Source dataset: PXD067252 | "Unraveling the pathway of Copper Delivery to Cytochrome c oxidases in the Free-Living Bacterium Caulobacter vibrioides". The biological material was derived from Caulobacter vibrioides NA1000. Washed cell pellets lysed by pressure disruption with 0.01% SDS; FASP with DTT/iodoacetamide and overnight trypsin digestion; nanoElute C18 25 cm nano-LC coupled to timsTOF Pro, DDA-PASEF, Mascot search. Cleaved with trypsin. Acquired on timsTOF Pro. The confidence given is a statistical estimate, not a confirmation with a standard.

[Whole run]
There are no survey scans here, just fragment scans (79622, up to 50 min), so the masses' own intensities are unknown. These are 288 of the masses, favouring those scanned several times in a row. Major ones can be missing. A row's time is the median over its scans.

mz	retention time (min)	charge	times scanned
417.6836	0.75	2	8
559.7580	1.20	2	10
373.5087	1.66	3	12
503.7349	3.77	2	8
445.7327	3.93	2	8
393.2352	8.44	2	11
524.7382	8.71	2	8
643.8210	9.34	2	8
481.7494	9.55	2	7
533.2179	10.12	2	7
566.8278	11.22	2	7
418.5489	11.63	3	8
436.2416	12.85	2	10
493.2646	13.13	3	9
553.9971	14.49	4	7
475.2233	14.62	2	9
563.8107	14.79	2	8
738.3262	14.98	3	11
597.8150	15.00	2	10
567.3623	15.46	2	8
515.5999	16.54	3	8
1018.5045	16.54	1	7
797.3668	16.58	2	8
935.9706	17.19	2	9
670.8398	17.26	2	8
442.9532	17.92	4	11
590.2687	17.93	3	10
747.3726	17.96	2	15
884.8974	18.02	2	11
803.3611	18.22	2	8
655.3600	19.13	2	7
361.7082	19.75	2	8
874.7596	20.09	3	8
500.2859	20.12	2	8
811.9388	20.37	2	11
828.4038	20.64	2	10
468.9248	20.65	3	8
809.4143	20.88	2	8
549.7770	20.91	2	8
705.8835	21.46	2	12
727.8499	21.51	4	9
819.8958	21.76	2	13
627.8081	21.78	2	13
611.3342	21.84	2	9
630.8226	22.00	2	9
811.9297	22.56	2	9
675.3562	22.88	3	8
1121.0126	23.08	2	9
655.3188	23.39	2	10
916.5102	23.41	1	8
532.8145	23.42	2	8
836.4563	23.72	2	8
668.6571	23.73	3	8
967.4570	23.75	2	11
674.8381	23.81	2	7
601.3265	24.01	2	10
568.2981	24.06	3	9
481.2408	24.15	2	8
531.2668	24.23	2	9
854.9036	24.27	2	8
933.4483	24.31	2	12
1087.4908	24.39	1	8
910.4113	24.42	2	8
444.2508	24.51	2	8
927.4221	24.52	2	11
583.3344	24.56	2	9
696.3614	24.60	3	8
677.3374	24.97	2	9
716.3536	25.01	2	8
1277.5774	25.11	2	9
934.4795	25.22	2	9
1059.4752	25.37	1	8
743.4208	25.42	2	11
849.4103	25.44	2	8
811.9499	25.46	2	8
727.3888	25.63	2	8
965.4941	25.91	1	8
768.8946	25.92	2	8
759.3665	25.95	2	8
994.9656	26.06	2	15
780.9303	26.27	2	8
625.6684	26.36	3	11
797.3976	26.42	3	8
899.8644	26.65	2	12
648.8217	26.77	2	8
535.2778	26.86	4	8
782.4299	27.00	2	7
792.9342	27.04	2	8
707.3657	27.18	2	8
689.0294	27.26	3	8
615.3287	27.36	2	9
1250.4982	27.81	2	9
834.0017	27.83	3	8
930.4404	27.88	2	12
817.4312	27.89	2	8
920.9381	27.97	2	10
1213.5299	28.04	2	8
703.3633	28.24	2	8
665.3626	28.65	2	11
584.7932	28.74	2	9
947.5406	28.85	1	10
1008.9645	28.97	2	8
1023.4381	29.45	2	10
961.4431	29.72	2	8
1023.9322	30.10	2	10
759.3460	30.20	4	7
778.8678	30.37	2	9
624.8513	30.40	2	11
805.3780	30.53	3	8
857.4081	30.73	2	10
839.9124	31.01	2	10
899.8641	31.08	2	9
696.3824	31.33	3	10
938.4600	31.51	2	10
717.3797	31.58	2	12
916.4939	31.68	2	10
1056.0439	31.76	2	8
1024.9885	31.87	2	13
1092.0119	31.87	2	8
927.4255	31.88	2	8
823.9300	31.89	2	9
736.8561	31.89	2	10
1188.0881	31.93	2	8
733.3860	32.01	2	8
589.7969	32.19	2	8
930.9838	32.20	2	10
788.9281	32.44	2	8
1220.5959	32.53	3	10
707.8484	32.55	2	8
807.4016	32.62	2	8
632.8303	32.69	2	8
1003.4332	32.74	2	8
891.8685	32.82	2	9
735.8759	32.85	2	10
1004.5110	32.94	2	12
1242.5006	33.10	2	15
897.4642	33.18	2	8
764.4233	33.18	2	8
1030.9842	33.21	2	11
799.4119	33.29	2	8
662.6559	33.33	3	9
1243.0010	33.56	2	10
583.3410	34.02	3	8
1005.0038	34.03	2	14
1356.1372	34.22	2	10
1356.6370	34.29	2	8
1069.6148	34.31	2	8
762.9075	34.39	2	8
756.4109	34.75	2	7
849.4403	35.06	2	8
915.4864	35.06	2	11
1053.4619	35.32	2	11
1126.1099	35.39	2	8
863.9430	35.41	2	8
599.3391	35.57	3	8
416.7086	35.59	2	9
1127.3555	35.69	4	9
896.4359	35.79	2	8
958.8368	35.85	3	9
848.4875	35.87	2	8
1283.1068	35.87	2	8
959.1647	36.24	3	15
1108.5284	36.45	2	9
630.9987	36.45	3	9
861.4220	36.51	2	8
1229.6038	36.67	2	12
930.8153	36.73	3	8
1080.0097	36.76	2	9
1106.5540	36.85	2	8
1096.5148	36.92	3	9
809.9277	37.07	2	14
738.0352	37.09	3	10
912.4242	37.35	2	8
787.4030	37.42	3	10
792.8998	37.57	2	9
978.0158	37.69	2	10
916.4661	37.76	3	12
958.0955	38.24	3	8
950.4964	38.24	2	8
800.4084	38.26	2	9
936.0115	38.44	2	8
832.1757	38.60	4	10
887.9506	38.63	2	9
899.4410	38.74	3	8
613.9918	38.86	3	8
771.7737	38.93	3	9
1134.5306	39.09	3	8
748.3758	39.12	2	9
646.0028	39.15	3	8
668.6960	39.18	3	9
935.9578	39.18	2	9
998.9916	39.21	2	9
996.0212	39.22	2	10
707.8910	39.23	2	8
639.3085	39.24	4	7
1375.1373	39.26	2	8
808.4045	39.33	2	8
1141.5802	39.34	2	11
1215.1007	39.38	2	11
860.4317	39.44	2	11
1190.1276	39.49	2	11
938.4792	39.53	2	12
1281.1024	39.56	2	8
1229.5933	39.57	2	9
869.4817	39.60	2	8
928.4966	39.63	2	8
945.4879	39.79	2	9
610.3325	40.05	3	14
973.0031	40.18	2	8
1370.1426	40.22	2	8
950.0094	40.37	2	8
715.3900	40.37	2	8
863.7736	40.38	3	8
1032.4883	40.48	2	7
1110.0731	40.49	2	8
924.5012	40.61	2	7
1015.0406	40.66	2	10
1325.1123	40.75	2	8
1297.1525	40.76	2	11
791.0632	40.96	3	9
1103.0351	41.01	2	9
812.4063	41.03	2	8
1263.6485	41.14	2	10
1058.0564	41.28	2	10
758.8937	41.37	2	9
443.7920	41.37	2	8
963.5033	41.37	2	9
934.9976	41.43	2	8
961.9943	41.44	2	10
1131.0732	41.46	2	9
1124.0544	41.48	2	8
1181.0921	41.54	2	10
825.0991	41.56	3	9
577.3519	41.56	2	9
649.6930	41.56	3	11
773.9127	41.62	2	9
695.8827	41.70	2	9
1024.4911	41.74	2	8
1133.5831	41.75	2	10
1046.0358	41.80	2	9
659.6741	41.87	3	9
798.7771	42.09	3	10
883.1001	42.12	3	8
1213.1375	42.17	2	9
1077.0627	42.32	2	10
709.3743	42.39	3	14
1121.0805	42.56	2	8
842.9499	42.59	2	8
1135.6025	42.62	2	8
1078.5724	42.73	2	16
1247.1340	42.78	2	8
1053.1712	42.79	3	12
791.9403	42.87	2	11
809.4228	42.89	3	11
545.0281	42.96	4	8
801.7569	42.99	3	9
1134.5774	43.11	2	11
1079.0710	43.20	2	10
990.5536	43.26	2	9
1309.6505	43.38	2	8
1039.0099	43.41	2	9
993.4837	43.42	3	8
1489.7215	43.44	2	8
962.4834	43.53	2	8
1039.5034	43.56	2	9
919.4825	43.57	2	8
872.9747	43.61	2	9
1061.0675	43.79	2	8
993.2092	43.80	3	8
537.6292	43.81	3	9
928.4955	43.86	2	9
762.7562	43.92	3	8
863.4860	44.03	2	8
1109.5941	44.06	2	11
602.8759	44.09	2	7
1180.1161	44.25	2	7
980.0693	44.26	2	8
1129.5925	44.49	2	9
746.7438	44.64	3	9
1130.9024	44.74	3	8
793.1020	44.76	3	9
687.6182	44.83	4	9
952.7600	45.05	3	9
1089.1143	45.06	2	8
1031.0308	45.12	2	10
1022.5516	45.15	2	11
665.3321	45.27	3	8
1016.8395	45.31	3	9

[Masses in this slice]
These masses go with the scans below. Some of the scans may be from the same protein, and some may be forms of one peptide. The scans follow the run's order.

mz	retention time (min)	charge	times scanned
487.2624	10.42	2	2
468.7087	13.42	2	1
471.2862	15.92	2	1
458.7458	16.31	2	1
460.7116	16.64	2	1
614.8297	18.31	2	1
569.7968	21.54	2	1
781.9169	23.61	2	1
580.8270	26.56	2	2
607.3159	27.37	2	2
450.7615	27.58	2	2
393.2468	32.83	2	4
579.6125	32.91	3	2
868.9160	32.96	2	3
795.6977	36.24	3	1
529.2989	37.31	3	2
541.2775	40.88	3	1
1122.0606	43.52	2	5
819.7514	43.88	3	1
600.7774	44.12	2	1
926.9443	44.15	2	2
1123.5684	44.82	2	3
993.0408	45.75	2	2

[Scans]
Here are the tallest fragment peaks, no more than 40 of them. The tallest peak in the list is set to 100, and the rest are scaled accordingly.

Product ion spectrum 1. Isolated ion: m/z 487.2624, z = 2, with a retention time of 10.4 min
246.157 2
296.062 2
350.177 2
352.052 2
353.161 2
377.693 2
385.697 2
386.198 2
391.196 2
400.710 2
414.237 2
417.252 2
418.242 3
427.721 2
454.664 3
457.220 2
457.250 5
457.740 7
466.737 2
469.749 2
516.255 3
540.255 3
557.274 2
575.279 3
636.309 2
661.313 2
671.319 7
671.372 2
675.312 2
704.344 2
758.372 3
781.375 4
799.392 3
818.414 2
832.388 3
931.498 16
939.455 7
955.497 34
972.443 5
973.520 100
Leading candidate: RREDLER (prob. 90%)
Source protein: Oligoendopeptidase F (CCNA_03422, A0A0H3CEW3)
Interpreted peaks:
m/z 391.20: b6-H2O^2+
m/z 417.25: y3
m/z 540.26: b4-NH3
m/z 557.27: b4
m/z 661.31: y5
m/z 799.39: b6
m/z 973.52: precursor

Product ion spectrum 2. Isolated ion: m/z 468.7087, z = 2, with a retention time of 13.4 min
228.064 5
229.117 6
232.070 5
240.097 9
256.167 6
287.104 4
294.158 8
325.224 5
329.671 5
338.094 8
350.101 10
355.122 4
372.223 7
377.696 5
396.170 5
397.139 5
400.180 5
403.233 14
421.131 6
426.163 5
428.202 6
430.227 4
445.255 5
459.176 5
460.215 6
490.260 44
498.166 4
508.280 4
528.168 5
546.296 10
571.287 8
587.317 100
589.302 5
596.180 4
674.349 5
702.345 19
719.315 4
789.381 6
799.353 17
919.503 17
Leading candidate: M(+15.99)SDPSVER (prob. 99%)
Source protein: Oligoendopeptidase F (CCNA_03422, A0A0H3CEW3)
Interpreted peaks:
m/z 229.12: internal VE
m/z 294.16: y5^2+
m/z 350.10: b3
m/z 403.23: y3
m/z 490.26: y4
m/z 587.32: y5
m/z 702.35: y6
m/z 789.38: y7

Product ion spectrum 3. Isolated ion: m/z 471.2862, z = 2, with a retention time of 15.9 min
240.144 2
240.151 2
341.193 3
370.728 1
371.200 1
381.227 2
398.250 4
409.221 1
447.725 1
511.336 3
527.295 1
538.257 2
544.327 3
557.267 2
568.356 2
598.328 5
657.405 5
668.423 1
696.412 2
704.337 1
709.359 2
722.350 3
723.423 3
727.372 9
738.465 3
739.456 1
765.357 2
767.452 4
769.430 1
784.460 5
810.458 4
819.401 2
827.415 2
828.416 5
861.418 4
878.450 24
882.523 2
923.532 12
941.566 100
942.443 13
Leading candidate: RQLLGQAR (prob. 90%)
Source protein: 6,7-dimethyl-8-ribityllumazine synthase 2 (ribH2, Q9A8J4)
Interpreted peaks:
m/z 381.23: b3-NH3
m/z 398.25: b3
m/z 511.34: b4
m/z 527.30: y5-NH3
m/z 544.33: y5
m/z 568.36: b5
m/z 657.41: y6
m/z 668.42: a6
m/z 696.41: b6
m/z 739.46: a7
m/z 767.45: b7
m/z 941.57: precursor

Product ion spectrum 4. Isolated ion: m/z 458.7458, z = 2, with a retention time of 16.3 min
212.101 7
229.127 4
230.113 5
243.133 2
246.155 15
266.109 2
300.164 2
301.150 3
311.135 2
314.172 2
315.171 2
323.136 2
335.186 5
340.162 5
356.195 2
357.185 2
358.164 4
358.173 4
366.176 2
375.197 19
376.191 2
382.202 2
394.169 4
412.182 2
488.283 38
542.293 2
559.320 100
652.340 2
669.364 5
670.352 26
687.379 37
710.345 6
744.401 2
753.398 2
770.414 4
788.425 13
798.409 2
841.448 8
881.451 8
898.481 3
Leading candidate: GATQAIEAR (prob. 99%)
Source protein: 6,7-dimethyl-8-ribityllumazine synthase 2 (ribH2, Q9A8J4)
Interpreted peaks:
m/z 212.10: b3-H2O
m/z 229.13: y2-NH3
m/z 230.11: b3
m/z 243.13: internal IE
m/z 246.16: y2
m/z 301.15: internal ATQ
m/z 314.17: internal AIE
m/z 335.19: y6-H2O^2+
m/z 340.16: b4-H2O
m/z 357.19: y3-H2O
m/z 358.17: b4
m/z 375.20: y3
m/z 412.18: b5-NH3
m/z 488.28: y4
m/z 542.29: b6
m/z 559.32: y5
m/z 669.36: y6-H2O
m/z 670.35: y6-NH3
m/z 687.38: y6
m/z 770.41: y7-H2O
m/z 788.43: y7
m/z 841.45: y8-H2O

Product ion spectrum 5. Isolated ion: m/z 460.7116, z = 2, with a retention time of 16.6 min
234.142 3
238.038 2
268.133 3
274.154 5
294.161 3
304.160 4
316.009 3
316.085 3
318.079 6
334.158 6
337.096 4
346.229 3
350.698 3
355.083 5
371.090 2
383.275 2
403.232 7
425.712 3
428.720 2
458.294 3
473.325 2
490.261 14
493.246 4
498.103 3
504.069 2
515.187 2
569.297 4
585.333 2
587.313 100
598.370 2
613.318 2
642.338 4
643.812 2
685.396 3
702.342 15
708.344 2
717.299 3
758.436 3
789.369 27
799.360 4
Against scan 2, the neutral mass is about 15.99 Da lighter. Shared peaks include scan 2's y3, y4, y5, y5^2+, y6 and y7.
Leading candidate: MSDPSVER (prob. 99%)
Source protein: Oligoendopeptidase F (CCNA_03422, A0A0H3CEW3)
Interpreted peaks:
m/z 294.16: y5^2+
m/z 304.16: y2
m/z 403.23: y3
m/z 490.26: y4
m/z 569.30: y5-H2O
m/z 587.31: y5
m/z 702.34: y6
m/z 789.37: y7

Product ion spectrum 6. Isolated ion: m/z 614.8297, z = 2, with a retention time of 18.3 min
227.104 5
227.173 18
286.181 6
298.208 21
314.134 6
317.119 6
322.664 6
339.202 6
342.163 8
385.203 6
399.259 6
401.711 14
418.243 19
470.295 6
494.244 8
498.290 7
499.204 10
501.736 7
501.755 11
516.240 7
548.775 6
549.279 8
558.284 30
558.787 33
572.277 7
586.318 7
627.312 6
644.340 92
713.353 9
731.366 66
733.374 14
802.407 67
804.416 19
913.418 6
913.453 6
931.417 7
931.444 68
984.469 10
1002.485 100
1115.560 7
Leading candidate: LLAEASPEDRK (prob. 99%)
Source protein: Oligoendopeptidase F (CCNA_03422, A0A0H3CEW3)
Interpreted peaks:
m/z 227.10: internal PE
m/z 227.17: b2
m/z 298.21: b3
m/z 314.13: internal SPE
m/z 401.71: y7^2+
m/z 418.24: y3
m/z 470.30: a5
m/z 498.29: b5
m/z 501.76: y9^2+
m/z 549.28: y10-H2O^2+
m/z 558.28: y10^2+
m/z 558.79: y10^2+ M+1
m/z 627.31: y5-NH3
m/z 644.34: y5
m/z 713.35: y6-H2O
m/z 731.37: y6
m/z 802.41: y7
m/z 913.45: y8-H2O
m/z 931.44: y8
m/z 984.47: y9-H2O
m/z 1002.49: y9
m/z 1115.56: y10

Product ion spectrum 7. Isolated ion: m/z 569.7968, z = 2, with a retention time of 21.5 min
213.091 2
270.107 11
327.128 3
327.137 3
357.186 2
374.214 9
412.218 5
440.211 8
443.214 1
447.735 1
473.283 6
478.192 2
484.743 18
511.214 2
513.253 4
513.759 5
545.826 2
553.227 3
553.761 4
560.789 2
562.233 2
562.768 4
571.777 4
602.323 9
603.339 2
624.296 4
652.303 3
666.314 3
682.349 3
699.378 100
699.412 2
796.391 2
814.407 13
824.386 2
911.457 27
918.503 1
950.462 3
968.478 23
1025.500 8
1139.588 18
Leading candidate: LGGPDPEVQAR (prob. 99%)
Source protein: Glutathione S-transferase (CCNA_00260, A0A0H3C456)
Interpreted peaks:
m/z 270.11: internal GPD
m/z 327.13: internal GGPD
m/z 357.19: y3-NH3
m/z 374.21: y3
m/z 412.22: a5
m/z 440.21: b5
m/z 473.28: y4
m/z 484.74: y9^2+
m/z 513.25: y10^2+
m/z 513.76: y10^2+ M+1
m/z 560.79: precursor-H2O^2+
m/z 602.32: y5
m/z 666.31: b7
m/z 682.35: y6-NH3
m/z 699.38: y6
m/z 796.39: y7-H2O
m/z 814.41: y7
m/z 911.46: y8
m/z 950.46: y9-H2O
m/z 968.48: y9
m/z 1025.50: y10

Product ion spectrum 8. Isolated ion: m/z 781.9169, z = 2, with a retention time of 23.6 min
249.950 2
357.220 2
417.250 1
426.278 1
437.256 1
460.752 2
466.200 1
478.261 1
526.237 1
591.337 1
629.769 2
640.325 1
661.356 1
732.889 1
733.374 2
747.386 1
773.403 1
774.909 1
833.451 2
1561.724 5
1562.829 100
Leading candidate: LSRPHELSPELER (prob. 90%)
Source protein: Oligoendopeptidase F (CCNA_03422, A0A0H3CEW3)
Interpreted peaks:
m/z 357.22: b3
m/z 417.25: y3
m/z 437.26: b4-NH3
m/z 460.75: b8^2+
m/z 591.34: b5
m/z 773.40: precursor-NH3^2+
m/z 833.45: b7
m/z 1562.83: precursor

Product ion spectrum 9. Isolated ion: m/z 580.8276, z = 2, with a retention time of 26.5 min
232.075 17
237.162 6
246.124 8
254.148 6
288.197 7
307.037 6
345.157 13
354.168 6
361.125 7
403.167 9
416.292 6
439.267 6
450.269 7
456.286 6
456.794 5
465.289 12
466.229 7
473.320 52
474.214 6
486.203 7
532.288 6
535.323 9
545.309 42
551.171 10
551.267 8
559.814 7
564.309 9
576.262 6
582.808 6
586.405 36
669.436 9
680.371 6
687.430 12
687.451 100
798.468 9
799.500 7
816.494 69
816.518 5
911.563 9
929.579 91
Leading candidate: AC(+57.02)LETIGLKR (prob. 99%)
Source protein: 6,7-dimethyl-8-ribityllumazine synthase 2 (ribH2, Q9A8J4)
Interpreted peaks:
m/z 232.08: b2
m/z 345.16: b3
m/z 403.17: internal C(+57.02)LE
m/z 416.29: y3
m/z 456.29: y4-NH3
m/z 465.29: y8^2+
m/z 473.32: y4
m/z 545.31: y9^2+
m/z 586.41: y5
m/z 669.44: y6-H2O
m/z 687.45: y6
m/z 816.49: y7
m/z 911.56: y8-H2O
m/z 929.58: y8

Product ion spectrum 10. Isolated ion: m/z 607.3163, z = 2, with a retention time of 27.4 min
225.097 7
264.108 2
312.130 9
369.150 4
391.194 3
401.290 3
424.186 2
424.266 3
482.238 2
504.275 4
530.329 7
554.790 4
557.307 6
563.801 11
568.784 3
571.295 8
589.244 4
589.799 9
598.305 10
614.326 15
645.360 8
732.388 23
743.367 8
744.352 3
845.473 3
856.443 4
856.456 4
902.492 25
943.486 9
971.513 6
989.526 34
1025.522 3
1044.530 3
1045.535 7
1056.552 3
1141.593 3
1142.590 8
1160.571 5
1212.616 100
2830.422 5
Leading candidate: SHSGISDELLR (prob. 99%)
Source protein: 6,7-dimethyl-8-ribityllumazine synthase 2 (ribH2, Q9A8J4)
Interpreted peaks:
m/z 225.10: b2
m/z 312.13: b3
m/z 369.15: b4
m/z 401.29: y3
m/z 482.24: b5
m/z 530.33: y4
m/z 554.79: y10-H2O^2+
m/z 563.80: y10^2+
m/z 598.31: precursor-H2O^2+
m/z 645.36: y5
m/z 732.39: y6
m/z 845.47: y7
m/z 902.49: y8
m/z 971.51: y9-H2O
m/z 989.53: y9
Looks chimeric with: APTSIEGPDGLR, charge 2, m/z 606.81; its peaks: y5 557.31, y6 614.33, y7 743.37, y8 856.46, y9 943.49, y10 1044.53

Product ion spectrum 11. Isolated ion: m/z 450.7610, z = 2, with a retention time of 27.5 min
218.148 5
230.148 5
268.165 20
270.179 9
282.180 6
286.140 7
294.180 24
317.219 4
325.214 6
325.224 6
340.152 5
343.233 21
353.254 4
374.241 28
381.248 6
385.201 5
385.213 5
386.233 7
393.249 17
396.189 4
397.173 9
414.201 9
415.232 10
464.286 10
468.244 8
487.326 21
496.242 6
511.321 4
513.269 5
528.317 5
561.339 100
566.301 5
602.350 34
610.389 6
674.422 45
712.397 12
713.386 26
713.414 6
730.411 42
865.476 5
Leading candidate: GLQDLGVAK (prob. 99%)
Source protein: 6,7-dimethyl-8-ribityllumazine synthase 2 (ribH2, Q9A8J4)
Interpreted peaks:
m/z 218.15: y2
m/z 286.14: internal DLG
m/z 317.22: y3
m/z 374.24: y4
m/z 396.19: b4-H2O
m/z 397.17: b4-NH3
m/z 414.20: b4
m/z 487.33: y5
m/z 566.30: b6-H2O
m/z 602.35: y6
m/z 712.40: y7-H2O
m/z 713.39: y7-NH3
m/z 730.41: y7

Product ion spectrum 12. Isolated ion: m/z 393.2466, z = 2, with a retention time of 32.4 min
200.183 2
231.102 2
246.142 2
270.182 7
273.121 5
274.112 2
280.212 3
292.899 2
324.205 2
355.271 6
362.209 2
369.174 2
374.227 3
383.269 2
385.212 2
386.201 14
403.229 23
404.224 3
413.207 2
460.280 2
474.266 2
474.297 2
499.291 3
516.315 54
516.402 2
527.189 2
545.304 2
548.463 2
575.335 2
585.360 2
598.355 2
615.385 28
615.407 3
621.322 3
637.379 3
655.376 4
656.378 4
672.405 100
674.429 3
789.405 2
Leading candidate: LGVLLDR (prob. 98%)
Source protein: Oligoendopeptidase F (CCNA_03422, A0A0H3CEW3)
Interpreted peaks:
m/z 270.18: b3
m/z 273.12: y2-NH3
m/z 355.27: a4
m/z 383.27: b4
m/z 386.20: y3-NH3
m/z 403.23: y3
m/z 499.29: y4-NH3
m/z 516.32: y4
m/z 598.36: y5-NH3
m/z 615.39: y5
m/z 655.38: y6-NH3
m/z 672.41: y6

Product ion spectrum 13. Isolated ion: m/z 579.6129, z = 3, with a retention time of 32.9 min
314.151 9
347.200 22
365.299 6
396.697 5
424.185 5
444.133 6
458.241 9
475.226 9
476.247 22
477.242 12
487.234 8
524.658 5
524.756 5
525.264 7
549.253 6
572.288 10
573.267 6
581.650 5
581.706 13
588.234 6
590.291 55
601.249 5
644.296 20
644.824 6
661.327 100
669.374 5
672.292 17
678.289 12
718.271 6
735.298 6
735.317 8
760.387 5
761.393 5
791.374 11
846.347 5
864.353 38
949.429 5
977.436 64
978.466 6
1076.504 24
Leading candidate: GETYHFELVANETAR (prob. 99%)
Source protein: 6,7-dimethyl-8-ribityllumazine synthase 2 (ribH2, Q9A8J4)
Interpreted peaks:
m/z 347.20: y3
m/z 458.24: y4-H2O
m/z 476.25: y4
m/z 573.27: y5-NH3
m/z 588.23: b5
m/z 590.29: y5
m/z 644.30: y6-NH3
m/z 661.33: y6
m/z 735.32: b6
m/z 760.39: y7
m/z 846.35: b7-H2O
m/z 864.35: b7
m/z 977.44: b8
m/z 1076.50: b9

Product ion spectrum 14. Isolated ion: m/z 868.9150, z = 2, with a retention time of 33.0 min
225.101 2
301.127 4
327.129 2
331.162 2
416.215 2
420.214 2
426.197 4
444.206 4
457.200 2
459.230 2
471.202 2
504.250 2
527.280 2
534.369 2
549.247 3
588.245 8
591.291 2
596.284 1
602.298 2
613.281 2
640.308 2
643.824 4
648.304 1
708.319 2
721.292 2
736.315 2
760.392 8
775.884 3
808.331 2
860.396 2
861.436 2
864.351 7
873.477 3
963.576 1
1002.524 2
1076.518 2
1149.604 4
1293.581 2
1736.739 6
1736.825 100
The same neutral mass as scan 13, at another charge and at about the same time. Recurring here: that scan's b5, b7, b9 and y7.
Leading candidate: GETYHFELVANETAR (prob. 99%)
Source protein: 6,7-dimethyl-8-ribityllumazine synthase 2 (ribH2, Q9A8J4)
Interpreted peaks:
m/z 549.25: internal TYHF
m/z 588.25: b5
m/z 643.82: y11^2+
m/z 760.39: y7
m/z 775.88: y13^2+
m/z 860.40: precursor-NH3^2+
m/z 864.35: b7
m/z 873.48: y8
m/z 1002.52: y9
m/z 1076.52: b9
m/z 1149.60: y10
m/z 1736.83: precursor

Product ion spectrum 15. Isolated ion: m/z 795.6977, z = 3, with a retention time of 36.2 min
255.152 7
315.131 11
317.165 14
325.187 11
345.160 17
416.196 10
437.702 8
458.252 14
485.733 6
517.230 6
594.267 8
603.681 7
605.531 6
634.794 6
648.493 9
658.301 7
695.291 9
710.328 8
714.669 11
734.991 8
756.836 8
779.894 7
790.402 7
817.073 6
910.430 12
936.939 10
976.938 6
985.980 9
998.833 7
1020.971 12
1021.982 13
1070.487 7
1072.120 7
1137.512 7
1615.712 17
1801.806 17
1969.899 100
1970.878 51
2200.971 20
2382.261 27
Leading candidate: LAC(+57.02)APAWEASNYAAQAHDPWR (prob. 90%)
Source protein: Alpha/beta hydrolase superfamily protein (CCNA_00360, A0A0H3C6M5)
Interpreted peaks:
m/z 317.17: a3
m/z 345.16: b3
m/z 416.20: b4
m/z 458.25: y3
m/z 976.94: y17-NH3^2+
m/z 1020.97: y18^2+
m/z 1615.71: y14
m/z 1801.81: y15
m/z 1969.90: y17
m/z 2200.97: y19

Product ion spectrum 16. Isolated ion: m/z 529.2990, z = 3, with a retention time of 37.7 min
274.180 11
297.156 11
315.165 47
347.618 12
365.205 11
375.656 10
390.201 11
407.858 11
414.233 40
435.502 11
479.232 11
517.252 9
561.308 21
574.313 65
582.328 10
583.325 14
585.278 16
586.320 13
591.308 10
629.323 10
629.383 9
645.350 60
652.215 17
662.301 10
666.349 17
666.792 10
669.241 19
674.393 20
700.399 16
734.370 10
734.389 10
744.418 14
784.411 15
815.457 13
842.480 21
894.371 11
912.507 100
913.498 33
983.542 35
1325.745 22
Leading candidate: FIVDKAPAVANWVR (prob. 99%)
Source protein: Oligoendopeptidase F (CCNA_03422, A0A0H3CEW3)
Interpreted peaks:
m/z 414.23: internal VDKA
m/z 574.31: y4
m/z 586.32: b5-NH3
m/z 645.35: y5
m/z 674.39: b6
m/z 744.42: y6
m/z 815.46: y7
m/z 842.48: b8
m/z 912.51: y8
m/z 983.54: y9
m/z 1325.75: y12

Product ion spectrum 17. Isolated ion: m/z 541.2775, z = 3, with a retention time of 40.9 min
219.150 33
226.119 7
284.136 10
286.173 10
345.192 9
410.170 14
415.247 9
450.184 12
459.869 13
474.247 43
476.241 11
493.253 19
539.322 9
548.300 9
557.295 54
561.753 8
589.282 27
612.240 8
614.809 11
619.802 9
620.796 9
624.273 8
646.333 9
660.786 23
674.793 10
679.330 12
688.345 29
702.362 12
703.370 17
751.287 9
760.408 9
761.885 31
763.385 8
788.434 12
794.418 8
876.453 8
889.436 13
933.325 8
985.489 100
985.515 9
Leading candidate: VFFDKPWIDAMPR (prob. 99%)
Source protein: Oligoendopeptidase F (CCNA_03422, A0A0H3CEW3)
Interpreted peaks:
m/z 219.15: a2
m/z 410.17: internal FFD
m/z 474.25: y4
m/z 493.25: y8^2+
m/z 548.30: y9-H2O^2+
m/z 557.30: y9^2+
m/z 589.28: y5
m/z 614.81: y10^2+
m/z 679.33: y11-H2O^2+
m/z 688.35: y11^2+
m/z 702.36: y6
m/z 761.89: y12^2+
m/z 985.49: y8

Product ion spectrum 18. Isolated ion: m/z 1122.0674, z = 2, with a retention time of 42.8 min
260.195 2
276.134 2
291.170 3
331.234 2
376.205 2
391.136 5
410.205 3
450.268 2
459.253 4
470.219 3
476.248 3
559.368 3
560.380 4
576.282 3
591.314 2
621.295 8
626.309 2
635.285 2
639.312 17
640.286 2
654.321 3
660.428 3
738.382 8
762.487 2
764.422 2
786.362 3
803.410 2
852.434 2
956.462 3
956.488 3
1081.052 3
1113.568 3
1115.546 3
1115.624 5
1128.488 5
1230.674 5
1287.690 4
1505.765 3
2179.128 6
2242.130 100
Leading candidate: AGFVTYVM(+15.99)AGDPDAATTLSVLK (prob. 90%)
Source protein: Tryptophan synthase alpha chain (trpA, B8H661)
Interpreted peaks:
m/z 260.20: y2
m/z 276.13: b3
m/z 476.25: b5
m/z 621.30: b6-H2O
m/z 639.31: b6
m/z 660.43: y6
m/z 738.38: b7
m/z 956.46: b9
m/z 1113.57: precursor-NH3^2+
m/z 1115.62: y11
m/z 1128.49: b11
m/z 1230.67: y12
m/z 1287.69: y13
m/z 1505.77: y15

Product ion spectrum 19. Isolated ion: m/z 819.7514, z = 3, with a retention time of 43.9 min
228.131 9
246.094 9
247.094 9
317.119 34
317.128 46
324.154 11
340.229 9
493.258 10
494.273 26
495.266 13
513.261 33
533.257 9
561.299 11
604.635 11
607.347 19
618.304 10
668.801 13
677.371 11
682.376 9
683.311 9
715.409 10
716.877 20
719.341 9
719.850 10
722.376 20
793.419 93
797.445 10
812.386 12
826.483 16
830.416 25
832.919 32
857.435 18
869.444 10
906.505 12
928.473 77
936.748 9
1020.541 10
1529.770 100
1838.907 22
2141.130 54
Leading candidate: MNAPFKPAAPPEWNLADLYVGR (prob. 99%)
Source protein: Oligoendopeptidase F (CCNA_03422, A0A0H3CEW3)
Interpreted peaks:
m/z 246.09: b2
m/z 317.13: b3
m/z 324.15: internal PPE
m/z 494.27: y4
m/z 513.26: b10^2+
m/z 607.35: y5
m/z 716.88: y12^2+
m/z 719.34: b13^2+
m/z 722.38: y6
m/z 793.42: y7
m/z 832.92: b15^2+
m/z 857.44: b8
m/z 906.51: y8
m/z 928.47: b9
m/z 1020.54: y9
m/z 1529.77: y13
m/z 2141.13: y19

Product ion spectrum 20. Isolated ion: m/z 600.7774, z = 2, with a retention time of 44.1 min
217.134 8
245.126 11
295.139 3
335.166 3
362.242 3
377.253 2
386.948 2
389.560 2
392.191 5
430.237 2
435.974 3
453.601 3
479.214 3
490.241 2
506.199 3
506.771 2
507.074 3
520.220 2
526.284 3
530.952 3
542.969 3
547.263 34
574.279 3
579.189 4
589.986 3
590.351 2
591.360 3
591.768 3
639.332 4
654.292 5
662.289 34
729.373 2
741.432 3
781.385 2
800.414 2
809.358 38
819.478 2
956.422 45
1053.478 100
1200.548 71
Leading candidate: FPFFDGWER (prob. 99%)
Source protein: Glutathione S-transferase (CCNA_00260, A0A0H3C456)
Interpreted peaks:
m/z 217.13: a2
m/z 245.13: b2
m/z 490.24: y3
m/z 506.20: internal FDGW
m/z 547.26: y4
m/z 591.77: precursor-H2O^2+
m/z 654.29: b5
m/z 662.29: y5
m/z 809.36: y6
m/z 956.42: y7
m/z 1053.48: y8
m/z 1200.55: precursor

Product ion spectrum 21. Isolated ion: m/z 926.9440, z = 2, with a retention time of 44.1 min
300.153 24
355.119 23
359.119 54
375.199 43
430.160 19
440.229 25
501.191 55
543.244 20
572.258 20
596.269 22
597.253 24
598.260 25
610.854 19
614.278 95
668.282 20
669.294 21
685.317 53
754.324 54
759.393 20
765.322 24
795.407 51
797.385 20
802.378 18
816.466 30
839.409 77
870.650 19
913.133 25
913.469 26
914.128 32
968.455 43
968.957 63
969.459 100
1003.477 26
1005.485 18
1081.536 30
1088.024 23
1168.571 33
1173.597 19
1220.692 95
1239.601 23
Leading candidate: AANDELASLEGM(+15.99)FLEAR (prob. 90%)
Source protein: Oligoendopeptidase F (CCNA_03422, A0A0H3CEW3)
Interpreted peaks:
m/z 300.15: internal LEG
m/z 355.12: b4-NH3
m/z 359.12: internal NDE
m/z 375.20: y3
m/z 430.16: internal ANDE
m/z 501.19: b5
m/z 596.27: b6-H2O
m/z 597.25: b6-NH3
m/z 614.28: b6
m/z 668.28: b7-NH3
m/z 685.32: b7
m/z 754.32: b8-H2O
m/z 839.41: y7
m/z 968.46: y8
m/z 1081.54: y9
m/z 1168.57: y10
m/z 1239.60: y11

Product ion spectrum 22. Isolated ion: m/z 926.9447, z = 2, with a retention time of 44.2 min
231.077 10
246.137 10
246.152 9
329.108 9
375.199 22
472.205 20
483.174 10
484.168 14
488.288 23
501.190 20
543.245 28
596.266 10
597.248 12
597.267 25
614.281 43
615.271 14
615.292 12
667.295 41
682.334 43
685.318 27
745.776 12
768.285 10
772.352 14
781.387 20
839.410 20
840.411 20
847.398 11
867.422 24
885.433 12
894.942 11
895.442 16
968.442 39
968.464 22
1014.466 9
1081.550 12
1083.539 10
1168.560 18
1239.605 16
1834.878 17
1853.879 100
The same precursor as scan 21 and at about the same time. Recurring here: that scan's b6, b7, y3, y7, y8, y9, y10 and y11.
Leading candidate: AANDELASLEGM(+15.99)FLEAR (prob. 99%)
Source protein: Oligoendopeptidase F (CCNA_03422, A0A0H3CEW3)
Interpreted peaks:
m/z 246.15: y2
m/z 375.20: y3
m/z 472.21: internal NDEL
m/z 483.17: b5-H2O
m/z 484.17: b5-NH3
m/z 488.29: y4
m/z 501.19: b5
m/z 596.27: b6-H2O
m/z 597.25: b6-NH3
m/z 614.28: b6
m/z 667.30: b7-H2O
m/z 685.32: b7
m/z 772.35: b8
m/z 839.41: y7
m/z 840.41: y7 M+1
m/z 847.40: y15-NH3^2+
m/z 867.42: b9-H2O
m/z 885.43: b9
m/z 894.94: precursor-CH4SO^2+
m/z 895.44: precursor-CH4SO^2+ M+1
m/z 968.44: y8
m/z 1014.47: b10
m/z 1081.55: y9
m/z 1168.56: y10
m/z 1239.61: y11

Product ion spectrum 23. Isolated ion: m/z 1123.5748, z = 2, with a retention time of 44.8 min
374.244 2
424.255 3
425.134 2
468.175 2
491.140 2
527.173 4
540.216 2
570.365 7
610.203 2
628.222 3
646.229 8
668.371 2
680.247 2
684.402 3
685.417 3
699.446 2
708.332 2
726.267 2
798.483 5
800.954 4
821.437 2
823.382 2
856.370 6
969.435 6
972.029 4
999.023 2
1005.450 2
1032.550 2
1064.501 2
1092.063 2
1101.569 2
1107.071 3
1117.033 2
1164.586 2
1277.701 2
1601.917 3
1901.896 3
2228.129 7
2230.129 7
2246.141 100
Leading candidate: EGDQDTPIILM(+15.99)GYLNPVLNK (prob. 90%)
Source protein: Tryptophan synthase alpha chain (trpA, B8H661)
Interpreted peaks:
m/z 374.24: y3
m/z 424.26: internal LNPV
m/z 527.17: b5-H2O
m/z 570.37: y5
m/z 628.22: b6-H2O
m/z 646.23: b6
m/z 684.40: y6
m/z 726.27: b7-NH3
m/z 800.95: y14^2+
m/z 856.37: b8
m/z 969.44: b9
m/z 1164.59: y10
m/z 1277.70: y11
m/z 2246.14: precursor

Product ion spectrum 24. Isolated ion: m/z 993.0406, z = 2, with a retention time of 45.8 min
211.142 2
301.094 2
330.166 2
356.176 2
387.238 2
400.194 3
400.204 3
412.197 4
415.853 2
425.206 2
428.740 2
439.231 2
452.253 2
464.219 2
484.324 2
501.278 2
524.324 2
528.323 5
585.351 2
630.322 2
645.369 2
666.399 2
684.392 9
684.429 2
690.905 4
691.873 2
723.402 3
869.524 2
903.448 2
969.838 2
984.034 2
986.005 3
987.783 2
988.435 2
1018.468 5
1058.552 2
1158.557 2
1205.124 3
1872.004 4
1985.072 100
Leading candidate: LPIGFGVLAVDEEAQALSR (prob. 90%)
Source protein: 6,7-dimethyl-8-ribityllumazine synthase 2 (ribH2, Q9A8J4)
Interpreted peaks:
m/z 211.14: b2
m/z 528.32: b5
m/z 585.35: b6
m/z 645.37: y6
m/z 666.40: b7-H2O
m/z 691.87: y13-H2O^2+
m/z 903.45: y8
m/z 984.03: precursor-H2O^2+
m/z 1018.47: y9
m/z 1872.00: y18
m/z 1985.07: precursor

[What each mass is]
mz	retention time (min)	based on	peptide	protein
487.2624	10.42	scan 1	RREDLER	Oligoendopeptidase F (A0A0H3CEW3)
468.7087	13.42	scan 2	M(+15.99)SDPSVER	Oligoendopeptidase F (A0A0H3CEW3)
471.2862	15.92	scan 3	RQLLGQAR	ribH2
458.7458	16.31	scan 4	GATQAIEAR	ribH2
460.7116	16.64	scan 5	MSDPSVER	Oligoendopeptidase F (A0A0H3CEW3)
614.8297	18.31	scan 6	LLAEASPEDRK	Oligoendopeptidase F (A0A0H3CEW3)
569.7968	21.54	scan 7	LGGPDPEVQAR	Glutathione S-transferase (A0A0H3C456)
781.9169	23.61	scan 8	LSRPHELSPELER	Oligoendopeptidase F (A0A0H3CEW3)
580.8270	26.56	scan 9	AC(+57.02)LETIGLKR	ribH2
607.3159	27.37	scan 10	SHSGISDELLR	ribH2
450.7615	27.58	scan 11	GLQDLGVAK	ribH2
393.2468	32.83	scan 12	LGVLLDR	Oligoendopeptidase F (A0A0H3CEW3)
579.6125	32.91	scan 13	GETYHFELVANETAR	ribH2
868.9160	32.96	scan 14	GETYHFELVANETAR	ribH2
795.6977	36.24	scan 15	LAC(+57.02)APAWEASNYAAQAHDPWR	Alpha/beta hydrolase superfamily protein (A0A0H3C6M5)
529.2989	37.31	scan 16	FIVDKAPAVANWVR	Oligoendopeptidase F (A0A0H3CEW3)
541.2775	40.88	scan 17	VFFDKPWIDAMPR	Oligoendopeptidase F (A0A0H3CEW3)
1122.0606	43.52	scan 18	AGFVTYVM(+15.99)AGDPDAATTLSVLK	trpA
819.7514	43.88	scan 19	MNAPFKPAAPPEWNLADLYVGR	Oligoendopeptidase F (A0A0H3CEW3)
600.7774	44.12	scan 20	FPFFDGWER	Glutathione S-transferase (A0A0H3C456)
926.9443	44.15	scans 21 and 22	AANDELASLEGM(+15.99)FLEAR	Oligoendopeptidase F (A0A0H3CEW3)
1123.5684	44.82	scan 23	EGDQDTPIILM(+15.99)GYLNPVLNK	trpA
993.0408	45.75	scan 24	LPIGFGVLAVDEEAQALSR	ribH2

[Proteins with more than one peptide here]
- Scans 1, 2, 5, 6, 8, 12, 16, 17, 19, 21 and 22: 9 peptides of Oligoendopeptidase F (CCNA_03422, A0A0H3CEW3). These scans cover residues 1-22, 36-52, 58-64, 151-177, 204-211, 342-354, 431-441 and 538-544 of its 596 residues.
- Scans 3, 4, 9, 10, 11, 13, 14 and 24: 7 peptides of 6,7-dimethyl-8-ribityllumazine synthase 2 (ribH2, Q9A8J4). These scans cover residues 15-34, 80-103, 105-123 and 138-154 of its 154 residues.
- Scans 7 and 20: 2 peptides of Glutathione S-transferase (CCNA_00260, A0A0H3C456). These scans cover residues 120-130 and 215-223 of its 228 residues.
- Scans 18 and 23: 2 peptides of Tryptophan synthase alpha chain (trpA, B8H661). These scans cover residues 19-40 and 92-111 of its 275 residues.